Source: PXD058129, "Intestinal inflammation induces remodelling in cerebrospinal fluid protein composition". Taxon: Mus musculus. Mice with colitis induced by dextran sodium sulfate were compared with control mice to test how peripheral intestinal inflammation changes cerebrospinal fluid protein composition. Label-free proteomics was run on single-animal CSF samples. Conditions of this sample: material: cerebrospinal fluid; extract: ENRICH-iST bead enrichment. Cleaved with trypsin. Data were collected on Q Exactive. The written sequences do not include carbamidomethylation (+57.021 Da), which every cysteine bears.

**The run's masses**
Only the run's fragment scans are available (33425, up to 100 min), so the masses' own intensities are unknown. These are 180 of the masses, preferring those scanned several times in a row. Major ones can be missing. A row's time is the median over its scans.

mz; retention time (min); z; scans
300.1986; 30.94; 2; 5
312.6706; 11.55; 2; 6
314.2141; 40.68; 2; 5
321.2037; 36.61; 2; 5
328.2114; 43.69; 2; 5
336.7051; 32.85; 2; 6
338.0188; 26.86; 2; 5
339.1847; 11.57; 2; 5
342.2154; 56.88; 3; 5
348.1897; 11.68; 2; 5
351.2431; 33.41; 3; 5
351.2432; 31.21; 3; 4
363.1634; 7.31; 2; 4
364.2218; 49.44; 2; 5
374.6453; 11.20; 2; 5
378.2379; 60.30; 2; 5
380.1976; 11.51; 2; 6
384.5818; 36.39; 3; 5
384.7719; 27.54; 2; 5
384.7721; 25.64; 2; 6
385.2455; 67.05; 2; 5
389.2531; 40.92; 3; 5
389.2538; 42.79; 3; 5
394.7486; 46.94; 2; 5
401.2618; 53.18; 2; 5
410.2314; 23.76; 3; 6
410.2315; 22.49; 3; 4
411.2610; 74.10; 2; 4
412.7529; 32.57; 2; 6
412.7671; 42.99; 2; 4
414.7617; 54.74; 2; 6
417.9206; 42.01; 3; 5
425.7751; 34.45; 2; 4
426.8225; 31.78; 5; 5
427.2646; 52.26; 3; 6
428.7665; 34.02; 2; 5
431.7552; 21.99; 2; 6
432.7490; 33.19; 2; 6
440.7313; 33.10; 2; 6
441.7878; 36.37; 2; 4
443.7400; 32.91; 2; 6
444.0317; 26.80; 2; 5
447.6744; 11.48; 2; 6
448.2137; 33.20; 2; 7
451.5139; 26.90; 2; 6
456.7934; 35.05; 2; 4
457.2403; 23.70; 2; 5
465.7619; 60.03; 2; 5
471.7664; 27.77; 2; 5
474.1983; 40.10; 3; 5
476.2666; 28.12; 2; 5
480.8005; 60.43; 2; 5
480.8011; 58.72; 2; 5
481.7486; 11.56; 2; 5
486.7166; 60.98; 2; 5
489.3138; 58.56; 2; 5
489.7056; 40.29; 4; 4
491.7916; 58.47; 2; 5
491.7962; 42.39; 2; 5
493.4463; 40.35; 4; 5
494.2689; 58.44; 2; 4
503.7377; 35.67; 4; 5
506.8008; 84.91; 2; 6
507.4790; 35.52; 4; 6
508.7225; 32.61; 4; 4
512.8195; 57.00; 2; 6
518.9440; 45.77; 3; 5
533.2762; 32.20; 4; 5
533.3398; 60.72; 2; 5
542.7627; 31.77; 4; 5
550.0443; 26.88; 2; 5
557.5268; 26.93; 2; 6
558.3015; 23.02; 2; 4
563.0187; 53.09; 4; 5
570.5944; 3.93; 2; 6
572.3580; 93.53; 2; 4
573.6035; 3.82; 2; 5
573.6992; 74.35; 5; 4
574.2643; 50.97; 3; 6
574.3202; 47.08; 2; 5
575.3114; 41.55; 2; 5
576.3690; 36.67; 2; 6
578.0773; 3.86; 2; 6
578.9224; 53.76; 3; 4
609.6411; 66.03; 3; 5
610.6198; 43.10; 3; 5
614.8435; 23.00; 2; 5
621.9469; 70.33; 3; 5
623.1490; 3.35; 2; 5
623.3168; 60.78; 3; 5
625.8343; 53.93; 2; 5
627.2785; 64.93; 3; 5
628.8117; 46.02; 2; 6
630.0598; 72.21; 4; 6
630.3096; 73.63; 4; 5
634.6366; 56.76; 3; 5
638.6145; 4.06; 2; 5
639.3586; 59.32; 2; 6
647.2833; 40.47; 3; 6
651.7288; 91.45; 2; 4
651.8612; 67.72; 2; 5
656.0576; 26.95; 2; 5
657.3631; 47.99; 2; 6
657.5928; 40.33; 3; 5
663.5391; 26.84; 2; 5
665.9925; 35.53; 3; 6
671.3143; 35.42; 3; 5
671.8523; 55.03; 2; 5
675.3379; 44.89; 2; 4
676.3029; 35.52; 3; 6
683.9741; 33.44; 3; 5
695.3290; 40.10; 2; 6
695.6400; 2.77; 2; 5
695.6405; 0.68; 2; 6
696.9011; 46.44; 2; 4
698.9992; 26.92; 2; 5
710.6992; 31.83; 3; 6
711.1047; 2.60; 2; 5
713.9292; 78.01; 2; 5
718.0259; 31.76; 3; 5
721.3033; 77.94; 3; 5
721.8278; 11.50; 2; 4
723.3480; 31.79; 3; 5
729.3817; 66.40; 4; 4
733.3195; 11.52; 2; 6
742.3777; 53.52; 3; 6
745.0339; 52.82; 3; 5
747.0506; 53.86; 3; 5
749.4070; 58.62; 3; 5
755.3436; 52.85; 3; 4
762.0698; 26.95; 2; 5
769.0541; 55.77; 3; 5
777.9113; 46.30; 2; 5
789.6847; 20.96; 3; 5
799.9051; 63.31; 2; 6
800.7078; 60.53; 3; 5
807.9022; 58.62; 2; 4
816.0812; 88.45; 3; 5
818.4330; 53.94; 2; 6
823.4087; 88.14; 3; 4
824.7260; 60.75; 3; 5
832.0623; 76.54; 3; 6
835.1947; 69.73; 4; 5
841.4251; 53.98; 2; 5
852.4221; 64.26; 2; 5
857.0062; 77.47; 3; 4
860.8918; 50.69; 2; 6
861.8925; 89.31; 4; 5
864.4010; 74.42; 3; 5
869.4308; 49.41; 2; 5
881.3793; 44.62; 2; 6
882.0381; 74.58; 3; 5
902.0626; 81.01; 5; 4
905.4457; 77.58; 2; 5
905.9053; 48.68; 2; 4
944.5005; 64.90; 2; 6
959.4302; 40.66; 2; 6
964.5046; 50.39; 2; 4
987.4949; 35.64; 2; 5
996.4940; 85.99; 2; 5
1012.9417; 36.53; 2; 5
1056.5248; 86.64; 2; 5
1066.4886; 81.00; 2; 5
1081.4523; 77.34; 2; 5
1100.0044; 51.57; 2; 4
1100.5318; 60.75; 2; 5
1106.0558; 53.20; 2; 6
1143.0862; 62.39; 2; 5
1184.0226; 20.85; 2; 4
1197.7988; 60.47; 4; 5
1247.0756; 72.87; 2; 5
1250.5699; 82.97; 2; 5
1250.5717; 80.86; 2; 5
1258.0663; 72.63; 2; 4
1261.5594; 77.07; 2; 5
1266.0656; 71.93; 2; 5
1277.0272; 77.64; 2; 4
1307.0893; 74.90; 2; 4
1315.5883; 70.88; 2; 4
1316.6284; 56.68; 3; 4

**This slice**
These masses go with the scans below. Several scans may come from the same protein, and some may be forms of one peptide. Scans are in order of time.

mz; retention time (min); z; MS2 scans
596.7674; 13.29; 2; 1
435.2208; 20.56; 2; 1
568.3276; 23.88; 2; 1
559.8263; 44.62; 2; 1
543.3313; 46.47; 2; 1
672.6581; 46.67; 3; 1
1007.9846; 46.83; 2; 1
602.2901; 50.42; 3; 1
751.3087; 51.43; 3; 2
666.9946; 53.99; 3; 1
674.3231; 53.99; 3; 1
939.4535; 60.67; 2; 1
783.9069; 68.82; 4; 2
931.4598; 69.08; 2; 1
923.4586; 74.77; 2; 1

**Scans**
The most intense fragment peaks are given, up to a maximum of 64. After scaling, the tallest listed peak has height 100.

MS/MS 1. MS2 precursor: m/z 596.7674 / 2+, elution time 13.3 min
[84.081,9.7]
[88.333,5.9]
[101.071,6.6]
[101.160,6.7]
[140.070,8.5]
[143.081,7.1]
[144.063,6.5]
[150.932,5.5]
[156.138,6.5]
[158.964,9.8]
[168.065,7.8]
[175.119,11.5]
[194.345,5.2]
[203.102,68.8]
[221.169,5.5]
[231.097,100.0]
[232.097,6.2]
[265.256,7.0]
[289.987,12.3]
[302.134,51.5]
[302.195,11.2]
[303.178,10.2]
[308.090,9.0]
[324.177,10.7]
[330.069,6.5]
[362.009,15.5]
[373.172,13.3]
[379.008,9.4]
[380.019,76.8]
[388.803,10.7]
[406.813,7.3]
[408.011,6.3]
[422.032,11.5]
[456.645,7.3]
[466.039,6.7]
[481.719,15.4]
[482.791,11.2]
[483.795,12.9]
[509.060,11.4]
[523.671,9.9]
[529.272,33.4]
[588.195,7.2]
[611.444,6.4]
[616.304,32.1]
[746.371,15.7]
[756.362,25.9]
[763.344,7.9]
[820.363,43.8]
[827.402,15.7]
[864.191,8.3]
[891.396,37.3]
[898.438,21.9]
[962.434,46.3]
Suggested sequence: TEAAGM(+15.99)SPEGAR (0.99)
Protein: VPS10 domain-containing receptor SorCS3 (Sorcs3, Q8VI51)
Fragment assignments: y1 (175.119), y3 (303.178), y5 (529.272), y6 (616.304), y7 (763.344), y8 (820.363), y9 (891.396), y10 (962.434), y10 2+ (481.719), b2 (231.097), b3 (302.134), b4 (373.172), y8-CH4SO (756.362), y9-CH4SO (827.402), y10-CH4SO (898.438), a2 (203.102), int. AA (143.081)

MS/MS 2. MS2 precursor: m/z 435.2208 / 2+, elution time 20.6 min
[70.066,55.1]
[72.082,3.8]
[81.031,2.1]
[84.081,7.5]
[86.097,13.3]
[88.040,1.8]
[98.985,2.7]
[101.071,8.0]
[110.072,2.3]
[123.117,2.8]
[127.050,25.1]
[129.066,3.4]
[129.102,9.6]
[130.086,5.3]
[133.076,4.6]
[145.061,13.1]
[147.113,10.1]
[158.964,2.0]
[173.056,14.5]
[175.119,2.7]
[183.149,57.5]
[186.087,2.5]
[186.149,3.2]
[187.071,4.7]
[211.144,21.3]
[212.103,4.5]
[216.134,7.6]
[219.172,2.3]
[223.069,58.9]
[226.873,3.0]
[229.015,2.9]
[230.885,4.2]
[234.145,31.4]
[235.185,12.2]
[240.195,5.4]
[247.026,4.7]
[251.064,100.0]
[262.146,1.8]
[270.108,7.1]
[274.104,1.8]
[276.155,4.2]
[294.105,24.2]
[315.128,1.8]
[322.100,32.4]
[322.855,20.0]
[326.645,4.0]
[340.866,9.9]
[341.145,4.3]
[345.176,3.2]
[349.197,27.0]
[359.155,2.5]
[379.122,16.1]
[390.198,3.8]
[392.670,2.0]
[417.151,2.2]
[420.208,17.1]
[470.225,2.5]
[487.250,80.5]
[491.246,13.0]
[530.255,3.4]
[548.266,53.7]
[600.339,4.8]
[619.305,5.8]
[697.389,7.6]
Suggested sequence: GDPIPNEK (0.99)
Protein: Murinoglobulin-1 (Mug1, P28665)
Fragment assignments: y1 (147.113), y2 (276.155), y3 (390.198), y4 (487.250), y5 (600.339), y6 (697.389), y6 2+ (349.197), b2 (173.056), b3 (270.108), y1-H2O (129.102), y1-NH3 (130.086), y4-NH3 (470.225), a2 (145.061), int. PNE (341.145), Imm-P (70.066), Imm-K-NH3 (84.081), Imm-L/I (86.097), Imm-D (88.040)

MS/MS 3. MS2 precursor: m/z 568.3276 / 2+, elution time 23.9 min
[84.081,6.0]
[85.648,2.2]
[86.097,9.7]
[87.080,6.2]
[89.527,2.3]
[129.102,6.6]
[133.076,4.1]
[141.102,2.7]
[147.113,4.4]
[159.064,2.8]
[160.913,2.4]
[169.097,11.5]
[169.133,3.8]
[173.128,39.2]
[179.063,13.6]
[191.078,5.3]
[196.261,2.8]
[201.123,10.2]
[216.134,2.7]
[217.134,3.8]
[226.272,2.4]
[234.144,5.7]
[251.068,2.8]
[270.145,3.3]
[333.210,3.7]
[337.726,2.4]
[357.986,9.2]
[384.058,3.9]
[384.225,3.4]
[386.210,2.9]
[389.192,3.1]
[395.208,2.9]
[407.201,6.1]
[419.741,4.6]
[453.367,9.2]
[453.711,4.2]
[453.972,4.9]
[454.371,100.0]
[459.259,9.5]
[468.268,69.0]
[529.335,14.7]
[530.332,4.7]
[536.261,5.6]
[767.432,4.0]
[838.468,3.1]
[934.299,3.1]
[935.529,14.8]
Suggested sequence: SLPATHPVVSK (0.99)
Protein: Murinoglobulin-1 (Mug1, P28665)
Fragment assignments: y1 (147.113), y2 (234.144), y3 (333.210), y5 (529.335), y7 (767.432), y7 2+ (384.225), y8 (838.468), y8 2+ (419.741), y9 (935.529), y9 2+ (468.268), b2 (201.123), y1-H2O (129.102), y2-H2O (216.134), y9-H2O 2+ (459.259), a2 (173.128), int. PA-CO (141.102), int. PA (169.097), int. PAT (270.145), int. PATH (407.201), Imm-K-NH3 (84.081), Imm-L/I (86.097)

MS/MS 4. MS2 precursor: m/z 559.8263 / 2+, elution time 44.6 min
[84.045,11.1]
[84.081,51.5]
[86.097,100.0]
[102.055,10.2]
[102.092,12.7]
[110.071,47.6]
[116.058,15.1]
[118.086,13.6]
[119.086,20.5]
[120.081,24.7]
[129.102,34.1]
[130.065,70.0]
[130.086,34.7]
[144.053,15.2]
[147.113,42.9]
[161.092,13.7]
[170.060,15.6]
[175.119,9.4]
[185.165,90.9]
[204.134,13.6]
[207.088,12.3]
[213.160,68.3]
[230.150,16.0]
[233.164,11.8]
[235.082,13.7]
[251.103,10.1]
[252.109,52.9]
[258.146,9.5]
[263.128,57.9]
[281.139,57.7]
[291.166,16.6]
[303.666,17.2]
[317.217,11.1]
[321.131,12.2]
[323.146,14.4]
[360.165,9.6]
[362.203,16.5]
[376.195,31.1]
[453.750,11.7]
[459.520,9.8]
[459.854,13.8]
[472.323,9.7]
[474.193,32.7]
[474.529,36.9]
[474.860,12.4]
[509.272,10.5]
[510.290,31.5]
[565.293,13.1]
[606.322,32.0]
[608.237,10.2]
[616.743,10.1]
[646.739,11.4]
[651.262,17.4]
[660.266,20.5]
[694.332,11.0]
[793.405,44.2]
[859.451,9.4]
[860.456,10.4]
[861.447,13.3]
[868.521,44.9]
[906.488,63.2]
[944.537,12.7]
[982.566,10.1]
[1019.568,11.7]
Suggested sequence: VLIVEPEGIK plus a sodium ion in place of a proton (+21.982 Da), site not determined (0.90)
Protein: Murinoglobulin-1 (Mug1, P28665) (or a close relative)
Fragment assignments: y1 (147.113), y3 (317.217), y5 (565.293), y6 (694.332), y7 (793.405), y8 (906.488), y8 2+ (453.750), y9 (1019.568), y9 2+ (510.290), b2 (213.160), b8 (859.451), y1-H2O (129.102), y1-NH3 (130.086), a2 (185.165), Imm-E-H2O (84.045), Imm-K-NH3 (84.081), Imm-L/I (86.097), Imm-E (102.055)

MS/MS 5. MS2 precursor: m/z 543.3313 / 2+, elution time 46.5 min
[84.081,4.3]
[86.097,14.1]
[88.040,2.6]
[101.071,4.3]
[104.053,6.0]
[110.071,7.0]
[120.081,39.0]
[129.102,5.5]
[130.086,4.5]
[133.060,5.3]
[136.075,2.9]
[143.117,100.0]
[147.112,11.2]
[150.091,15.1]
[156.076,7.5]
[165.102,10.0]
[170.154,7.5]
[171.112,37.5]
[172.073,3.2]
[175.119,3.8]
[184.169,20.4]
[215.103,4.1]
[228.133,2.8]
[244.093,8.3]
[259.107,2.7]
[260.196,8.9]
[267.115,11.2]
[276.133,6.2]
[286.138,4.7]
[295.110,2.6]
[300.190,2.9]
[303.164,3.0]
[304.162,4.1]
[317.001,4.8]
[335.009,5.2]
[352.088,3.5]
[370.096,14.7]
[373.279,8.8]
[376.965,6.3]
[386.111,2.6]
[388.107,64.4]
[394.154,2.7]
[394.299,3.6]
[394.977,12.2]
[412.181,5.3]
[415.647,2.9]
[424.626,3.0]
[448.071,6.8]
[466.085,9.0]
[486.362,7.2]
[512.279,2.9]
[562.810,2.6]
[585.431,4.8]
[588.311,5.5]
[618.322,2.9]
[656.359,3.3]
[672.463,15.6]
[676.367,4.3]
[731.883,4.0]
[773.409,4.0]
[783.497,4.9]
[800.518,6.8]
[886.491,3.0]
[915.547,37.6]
Suggested sequence: AVDQSVLLLK (0.99)
Protein: Murinoglobulin-1 (Mug1, P28665) (or a close relative)
Fragment assignments: y1 (147.112), y2 (260.196), y3 (373.279), y4 (486.362), y5 (585.431), y6 (672.463), y7 (800.518), y8 (915.547), b2 (171.112), b3 (286.138), y1-H2O (129.102), y1-NH3 (130.086), y7-NH3 (783.497), a2 (143.117), int. VD (215.103), int. DQ (244.093), int. SVL (300.190), Imm-K-NH3 (84.081), Imm-L/I (86.097), Imm-D (88.040), Imm-Q (101.071)

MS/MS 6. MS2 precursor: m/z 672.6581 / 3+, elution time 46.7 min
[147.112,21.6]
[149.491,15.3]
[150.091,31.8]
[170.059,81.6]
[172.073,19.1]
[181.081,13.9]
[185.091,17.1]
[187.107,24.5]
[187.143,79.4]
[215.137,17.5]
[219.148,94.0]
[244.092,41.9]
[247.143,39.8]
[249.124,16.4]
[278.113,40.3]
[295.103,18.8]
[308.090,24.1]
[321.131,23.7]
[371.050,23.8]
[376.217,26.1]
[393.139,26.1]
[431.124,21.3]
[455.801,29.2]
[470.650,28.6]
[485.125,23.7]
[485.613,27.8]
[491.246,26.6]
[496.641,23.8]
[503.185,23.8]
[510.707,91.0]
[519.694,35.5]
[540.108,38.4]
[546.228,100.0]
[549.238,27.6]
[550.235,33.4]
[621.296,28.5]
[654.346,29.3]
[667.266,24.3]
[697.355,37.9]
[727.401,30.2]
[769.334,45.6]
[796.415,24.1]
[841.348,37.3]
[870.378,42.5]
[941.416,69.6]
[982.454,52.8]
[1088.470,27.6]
Suggested sequence: TIQDGTVVLM(+15.99)ATYDDGATK as its M+1 isotope (0.90)
Protein: Protein FAM3C (Fam3c, Q91VU0)
Fragment assignments: y1 (147.112), y4 (376.217), y5 (491.246), y7 (769.334), y8 (870.378), y9 (941.416), b2 (215.137), b7-H2O (697.355), b8-H2O (796.415), a2 (187.143), int. DGA (244.092)

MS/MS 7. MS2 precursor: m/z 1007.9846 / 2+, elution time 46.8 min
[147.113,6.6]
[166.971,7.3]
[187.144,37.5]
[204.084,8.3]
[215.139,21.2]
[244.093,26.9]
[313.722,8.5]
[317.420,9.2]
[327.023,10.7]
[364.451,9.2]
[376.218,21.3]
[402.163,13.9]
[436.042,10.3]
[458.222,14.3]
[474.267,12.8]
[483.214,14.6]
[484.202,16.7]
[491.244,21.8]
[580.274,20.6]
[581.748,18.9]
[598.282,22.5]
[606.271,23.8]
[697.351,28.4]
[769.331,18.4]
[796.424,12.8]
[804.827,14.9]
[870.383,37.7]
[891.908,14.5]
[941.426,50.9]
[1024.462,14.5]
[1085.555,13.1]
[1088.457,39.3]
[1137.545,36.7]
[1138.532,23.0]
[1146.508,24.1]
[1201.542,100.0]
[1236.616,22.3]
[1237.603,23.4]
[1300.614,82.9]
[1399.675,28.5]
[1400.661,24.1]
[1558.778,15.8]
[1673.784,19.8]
Suggested sequence: TIQDGTVVLM(+15.99)ATYDDGATK (0.99)
Protein: Protein FAM3C (Fam3c, Q91VU0)
Fragment assignments: y1 (147.113), y4 (376.218), y5 (491.244), y6 (606.271), y7 (769.331), y8 (870.383), y9 (941.426), y10 (1088.457), y11 (1201.542), y12 (1300.614), y13 (1399.675), b2 (215.139), b4 (458.222), y10-CH4SO (1024.462), y11-CH4SO (1137.545), y12-CH4SO (1236.616), y17-H2O 2+ (891.908), b6-H2O (598.282), b7-H2O (697.351), b8-H2O (796.424), a2 (187.144), int. QD (244.093), int. QDGT (402.163)

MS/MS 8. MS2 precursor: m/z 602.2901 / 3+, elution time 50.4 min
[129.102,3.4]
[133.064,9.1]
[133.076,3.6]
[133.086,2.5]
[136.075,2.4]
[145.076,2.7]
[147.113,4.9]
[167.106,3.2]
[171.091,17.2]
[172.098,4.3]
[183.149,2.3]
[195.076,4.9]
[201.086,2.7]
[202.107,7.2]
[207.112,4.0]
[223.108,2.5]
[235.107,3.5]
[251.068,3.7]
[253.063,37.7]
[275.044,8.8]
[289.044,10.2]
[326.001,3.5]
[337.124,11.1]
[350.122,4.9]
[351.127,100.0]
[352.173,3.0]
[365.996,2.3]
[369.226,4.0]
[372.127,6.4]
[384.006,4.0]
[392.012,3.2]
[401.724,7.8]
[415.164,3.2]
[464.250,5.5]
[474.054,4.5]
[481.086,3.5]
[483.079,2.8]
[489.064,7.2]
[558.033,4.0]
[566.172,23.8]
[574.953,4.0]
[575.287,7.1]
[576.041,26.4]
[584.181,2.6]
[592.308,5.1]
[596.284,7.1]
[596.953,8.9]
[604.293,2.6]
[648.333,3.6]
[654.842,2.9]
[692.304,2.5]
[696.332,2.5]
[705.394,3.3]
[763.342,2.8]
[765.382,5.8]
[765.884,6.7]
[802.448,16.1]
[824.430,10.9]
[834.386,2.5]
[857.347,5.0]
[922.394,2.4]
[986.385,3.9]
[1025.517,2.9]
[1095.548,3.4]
Suggested sequence: QM(+15.99)SFSLAAEPIQGPYK plus a sodium ion in place of a proton (+21.982 Da), site not determined (0.90)
Protein: Murinoglobulin-1 (Mug1, P28665) (or a close relative)
Fragment assignments: y1 (147.113), y4 (464.250), y5 (592.308), y6 (705.394), y7 (802.448), y7 2+ (401.724), y10 (1095.548), y12 2+ (648.333), y14 2+ (765.382), y1-H2O (129.102), y5-NH3 (575.287), b6-H2O (692.304), b7-H2O (763.342), b8-H2O (834.386), b9-NH3 (986.385), prec-H2O 3+ (596.284), Imm-Y (136.075), y14 2+ isotope (765.884)

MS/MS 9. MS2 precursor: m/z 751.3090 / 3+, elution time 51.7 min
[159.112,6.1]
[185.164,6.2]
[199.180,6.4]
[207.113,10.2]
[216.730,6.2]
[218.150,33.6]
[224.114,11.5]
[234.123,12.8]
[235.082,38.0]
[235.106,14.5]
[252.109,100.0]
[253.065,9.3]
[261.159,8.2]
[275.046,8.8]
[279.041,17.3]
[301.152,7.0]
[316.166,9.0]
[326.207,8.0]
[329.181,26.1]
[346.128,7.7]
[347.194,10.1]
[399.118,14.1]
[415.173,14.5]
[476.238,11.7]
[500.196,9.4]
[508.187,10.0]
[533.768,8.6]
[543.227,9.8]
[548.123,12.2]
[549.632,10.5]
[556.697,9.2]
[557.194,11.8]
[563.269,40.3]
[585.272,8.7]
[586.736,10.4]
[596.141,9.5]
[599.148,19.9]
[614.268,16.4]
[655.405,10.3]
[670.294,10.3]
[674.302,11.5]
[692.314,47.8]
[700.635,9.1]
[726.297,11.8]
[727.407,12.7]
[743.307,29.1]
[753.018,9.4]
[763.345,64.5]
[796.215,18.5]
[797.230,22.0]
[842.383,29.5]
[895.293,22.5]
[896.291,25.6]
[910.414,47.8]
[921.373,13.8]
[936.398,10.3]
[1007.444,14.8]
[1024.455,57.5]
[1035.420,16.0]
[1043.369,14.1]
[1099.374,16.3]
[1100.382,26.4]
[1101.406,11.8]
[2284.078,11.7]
Suggested sequence: none found

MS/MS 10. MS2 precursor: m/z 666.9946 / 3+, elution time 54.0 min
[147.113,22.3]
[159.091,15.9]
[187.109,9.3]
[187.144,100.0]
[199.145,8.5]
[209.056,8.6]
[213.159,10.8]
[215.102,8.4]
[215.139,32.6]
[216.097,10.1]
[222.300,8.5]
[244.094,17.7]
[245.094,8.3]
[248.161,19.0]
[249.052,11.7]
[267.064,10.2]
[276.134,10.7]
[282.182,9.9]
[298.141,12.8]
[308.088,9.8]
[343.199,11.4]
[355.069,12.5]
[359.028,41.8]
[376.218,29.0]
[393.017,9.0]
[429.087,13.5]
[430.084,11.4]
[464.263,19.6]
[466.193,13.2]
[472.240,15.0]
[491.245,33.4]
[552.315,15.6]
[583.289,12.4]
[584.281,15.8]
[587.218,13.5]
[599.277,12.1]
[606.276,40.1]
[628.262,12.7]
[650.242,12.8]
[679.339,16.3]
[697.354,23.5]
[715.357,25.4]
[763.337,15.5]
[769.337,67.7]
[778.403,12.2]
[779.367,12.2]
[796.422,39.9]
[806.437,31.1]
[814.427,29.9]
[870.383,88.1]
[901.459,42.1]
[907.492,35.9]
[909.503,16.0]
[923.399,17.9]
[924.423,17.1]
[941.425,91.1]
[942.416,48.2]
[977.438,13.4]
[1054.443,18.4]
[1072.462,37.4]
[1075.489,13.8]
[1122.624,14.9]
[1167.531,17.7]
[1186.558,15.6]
Against scan 7, this peptide measures about 15.99 Da lighter. The peaks in common include scan 7's b2, y1, y4, y5, y6, y7, y8 and y9. Moved by the same mass: that scan's y10 to 1072.462.
Suggested sequence: TIQDGTVVLMATYDDGATK (0.99)
Protein: Protein FAM3C (Fam3c, Q91VU0)
Fragment assignments: y1 (147.113), y2 (248.161), y4 (376.218), y5 (491.245), y6 (606.276), y7 (769.337), y8 (870.383), y9 (941.425), y10 (1072.462), b2 (215.139), b3 (343.199), b7 (715.357), b8 (814.427), y9-H2O (923.399), y10-H2O (1054.443), y11-H2O (1167.531), b7-H2O (697.354), b8-H2O (796.422), b9-H2O (909.503), a2 (187.144), int. VV (199.145), int. VL (213.159), int. QD-CO (216.097), int. QD (244.094)

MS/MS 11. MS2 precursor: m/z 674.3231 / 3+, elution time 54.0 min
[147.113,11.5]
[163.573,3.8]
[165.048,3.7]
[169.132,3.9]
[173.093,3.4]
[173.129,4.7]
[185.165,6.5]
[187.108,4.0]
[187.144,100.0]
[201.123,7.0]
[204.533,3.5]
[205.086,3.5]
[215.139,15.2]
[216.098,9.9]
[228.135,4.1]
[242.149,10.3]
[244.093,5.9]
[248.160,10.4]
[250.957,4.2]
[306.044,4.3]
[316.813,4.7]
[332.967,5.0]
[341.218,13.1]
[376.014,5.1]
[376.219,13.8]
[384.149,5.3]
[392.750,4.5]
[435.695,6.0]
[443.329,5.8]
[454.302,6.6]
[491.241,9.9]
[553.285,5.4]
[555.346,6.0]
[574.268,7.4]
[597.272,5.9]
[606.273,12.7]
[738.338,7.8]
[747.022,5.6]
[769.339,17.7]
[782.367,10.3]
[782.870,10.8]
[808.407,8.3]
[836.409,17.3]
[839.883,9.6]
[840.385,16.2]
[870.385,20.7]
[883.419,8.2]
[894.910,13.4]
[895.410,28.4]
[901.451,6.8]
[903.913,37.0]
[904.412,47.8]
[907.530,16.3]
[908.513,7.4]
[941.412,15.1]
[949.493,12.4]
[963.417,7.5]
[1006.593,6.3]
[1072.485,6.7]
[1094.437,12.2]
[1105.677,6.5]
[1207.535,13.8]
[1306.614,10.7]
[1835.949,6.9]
Suggested sequence: unidentified

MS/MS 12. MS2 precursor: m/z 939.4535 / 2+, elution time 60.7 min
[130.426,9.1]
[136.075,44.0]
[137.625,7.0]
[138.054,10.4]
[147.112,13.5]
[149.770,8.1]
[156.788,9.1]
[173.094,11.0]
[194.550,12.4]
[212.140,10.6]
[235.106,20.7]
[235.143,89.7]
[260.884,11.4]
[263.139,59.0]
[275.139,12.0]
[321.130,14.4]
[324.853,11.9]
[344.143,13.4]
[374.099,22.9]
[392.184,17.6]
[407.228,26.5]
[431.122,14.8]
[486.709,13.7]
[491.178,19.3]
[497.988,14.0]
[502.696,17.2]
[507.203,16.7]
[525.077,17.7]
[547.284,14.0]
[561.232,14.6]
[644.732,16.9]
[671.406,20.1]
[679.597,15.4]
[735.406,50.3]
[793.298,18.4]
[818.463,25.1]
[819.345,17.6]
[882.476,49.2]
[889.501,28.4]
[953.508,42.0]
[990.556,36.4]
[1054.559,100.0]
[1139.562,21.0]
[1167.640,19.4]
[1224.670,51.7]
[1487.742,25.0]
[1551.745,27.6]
Suggested sequence: YVEDM(+15.99)GLTAFTNLM(+15.99)IK (0.99)
Protein: Murinoglobulin-1 (Mug1, P28665)
Fragment assignments: y1 (147.112), y3 (407.228), y6 (735.406), y7 (882.476), y8 (953.508), y9 (1054.559), y10 (1167.640), y11 (1224.670), b2 (263.139), b3 (392.184), b4 (507.203), y6-CH4SO (671.406), y9-CH4SO (990.556), a2 (235.143), int. TA (173.094), int. VED (344.143), int. VEDM(+15.99) (491.178), Imm-Y (136.075)

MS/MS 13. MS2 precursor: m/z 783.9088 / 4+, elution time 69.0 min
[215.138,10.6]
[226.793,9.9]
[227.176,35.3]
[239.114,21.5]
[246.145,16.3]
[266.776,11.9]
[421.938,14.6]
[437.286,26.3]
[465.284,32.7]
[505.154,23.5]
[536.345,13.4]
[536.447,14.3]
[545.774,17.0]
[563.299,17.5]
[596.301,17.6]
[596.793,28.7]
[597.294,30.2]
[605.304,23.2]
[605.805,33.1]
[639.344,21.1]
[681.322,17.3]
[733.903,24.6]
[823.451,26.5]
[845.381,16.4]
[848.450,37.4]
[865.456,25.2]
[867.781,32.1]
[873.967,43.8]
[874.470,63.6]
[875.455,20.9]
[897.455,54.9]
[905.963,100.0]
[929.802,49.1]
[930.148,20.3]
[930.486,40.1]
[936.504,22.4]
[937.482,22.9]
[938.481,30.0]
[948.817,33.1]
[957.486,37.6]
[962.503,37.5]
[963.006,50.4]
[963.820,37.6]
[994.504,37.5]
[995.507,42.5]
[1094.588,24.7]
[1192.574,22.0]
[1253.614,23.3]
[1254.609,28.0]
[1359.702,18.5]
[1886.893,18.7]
Suggested sequence: no confident match

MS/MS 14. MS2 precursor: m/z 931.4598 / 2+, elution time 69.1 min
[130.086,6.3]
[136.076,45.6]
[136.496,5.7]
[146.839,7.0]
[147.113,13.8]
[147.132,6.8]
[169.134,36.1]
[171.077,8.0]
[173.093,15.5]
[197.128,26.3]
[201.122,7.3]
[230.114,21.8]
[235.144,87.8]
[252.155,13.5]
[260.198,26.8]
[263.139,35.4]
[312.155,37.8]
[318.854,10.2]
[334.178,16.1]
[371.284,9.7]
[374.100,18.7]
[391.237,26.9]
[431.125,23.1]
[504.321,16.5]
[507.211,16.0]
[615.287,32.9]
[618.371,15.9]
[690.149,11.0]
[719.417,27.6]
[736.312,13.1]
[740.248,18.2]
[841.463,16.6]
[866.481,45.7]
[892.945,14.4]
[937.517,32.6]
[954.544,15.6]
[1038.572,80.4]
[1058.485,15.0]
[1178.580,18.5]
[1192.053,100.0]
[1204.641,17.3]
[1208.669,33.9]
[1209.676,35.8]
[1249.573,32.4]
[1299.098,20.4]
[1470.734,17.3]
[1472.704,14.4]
Against scan 12, this peptide measures about 15.99 Da lighter. The peaks in common include scan 12's b2, b4 and y1. Moved by the same mass: scan 12's y3 to 391.237, y6 to 719.417, y7 to 866.481, y8 to 937.517, y9 to 1038.572.
Suggested sequence: YVEDM(+15.99)GLTAFTNLMIK (0.99)
Protein: Murinoglobulin-1 (Mug1, P28665)
Fragment assignments: y1 (147.113), y2 (260.198), y3 (391.237), y4 (504.321), y5 (618.371), y6 (719.417), y7 (866.481), y8 (937.517), y9 (1038.572), y11 (1208.669), y13 (1470.734), b2 (263.139), b4 (507.211), y1-NH3 (130.086), a2 (235.144), int. TA (173.093), Imm-Y (136.076), y11 isotope (1209.676)

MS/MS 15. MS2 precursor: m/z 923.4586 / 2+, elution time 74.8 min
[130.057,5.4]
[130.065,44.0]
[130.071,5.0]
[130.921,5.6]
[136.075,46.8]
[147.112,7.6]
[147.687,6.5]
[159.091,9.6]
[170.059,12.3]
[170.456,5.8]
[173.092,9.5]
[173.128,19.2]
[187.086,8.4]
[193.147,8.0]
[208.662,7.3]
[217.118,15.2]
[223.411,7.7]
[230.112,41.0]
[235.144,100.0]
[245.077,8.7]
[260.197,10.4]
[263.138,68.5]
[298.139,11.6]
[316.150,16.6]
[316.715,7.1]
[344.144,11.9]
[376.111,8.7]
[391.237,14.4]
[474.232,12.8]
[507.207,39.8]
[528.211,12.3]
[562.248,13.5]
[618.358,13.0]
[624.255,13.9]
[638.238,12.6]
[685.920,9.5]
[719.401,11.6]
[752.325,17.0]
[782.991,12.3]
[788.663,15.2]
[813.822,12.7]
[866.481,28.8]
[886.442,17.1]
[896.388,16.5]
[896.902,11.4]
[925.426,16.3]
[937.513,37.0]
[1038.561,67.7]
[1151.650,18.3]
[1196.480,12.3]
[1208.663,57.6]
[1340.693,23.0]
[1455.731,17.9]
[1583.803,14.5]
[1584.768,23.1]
Relative to scan 14, the neutral mass is about 16.00 Da lighter. Shared peaks include that scan's y2, y3, y5, y6, y7, y8, y9 and y11.
Suggested sequence: YVEDMGLTAFTNLMIK (0.99)
Protein: Murinoglobulin-1 (Mug1, P28665)
Fragment assignments: y1 (147.112), y2 (260.197), y3 (391.237), y5 (618.358), y6 (719.401), y7 (866.481), y8 (937.513), y9 (1038.561), y10 (1151.650), y11 (1208.663), y14 (1583.803), b2 (263.138), b4 (507.207), b5 (638.238), a2 (235.144), int. TA (173.092), int. ED (245.077), int. VED (344.144), Imm-Y (136.075)

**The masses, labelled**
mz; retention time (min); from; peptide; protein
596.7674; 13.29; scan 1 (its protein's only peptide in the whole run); TEAAGM(+15.99)SPEGAR; Sorcs3 (rests on one peptide)
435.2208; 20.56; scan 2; GDPIPNEK; Mug1
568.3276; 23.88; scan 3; SLPATHPVVSK; Mug1
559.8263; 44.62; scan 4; VLIVEPEGIK with a sodium ion in place of a proton (+21.982 Da); the site is not settled; Mug1 (or a close relative)
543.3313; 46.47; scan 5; AVDQSVLLLK; Mug1 (or a close relative)
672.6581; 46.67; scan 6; TIQDGTVVLM(+15.99)ATYDDGATK as its M+1 isotope; Fam3c
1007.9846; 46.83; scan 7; TIQDGTVVLM(+15.99)ATYDDGATK; Fam3c
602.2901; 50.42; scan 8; QM(+15.99)SFSLAAEPIQGPYK with a sodium ion in place of a proton (+21.982 Da) (unlocalised); Mug1 (or a close relative)
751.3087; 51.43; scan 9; unknown; -
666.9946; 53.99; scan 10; TIQDGTVVLMATYDDGATK; Fam3c
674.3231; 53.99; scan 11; unknown; -
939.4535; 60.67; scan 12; YVEDM(+15.99)GLTAFTNLM(+15.99)IK; Mug1
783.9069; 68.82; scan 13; unknown; -
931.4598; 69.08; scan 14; YVEDM(+15.99)GLTAFTNLMIK; Mug1
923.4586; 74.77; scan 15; YVEDMGLTAFTNLMIK; Mug1

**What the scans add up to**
- Scans 2, 3, 4, 5, 8, 12, 14 and 15: 6 peptides of Murinoglobulin-1 (Mug1, P28665). These scans cover residues 189-204, 366-373, 591-600, 660-675, 904-913 and 1115-1125 of its 1476 residues. 3 of the peptides could also come from a close relative.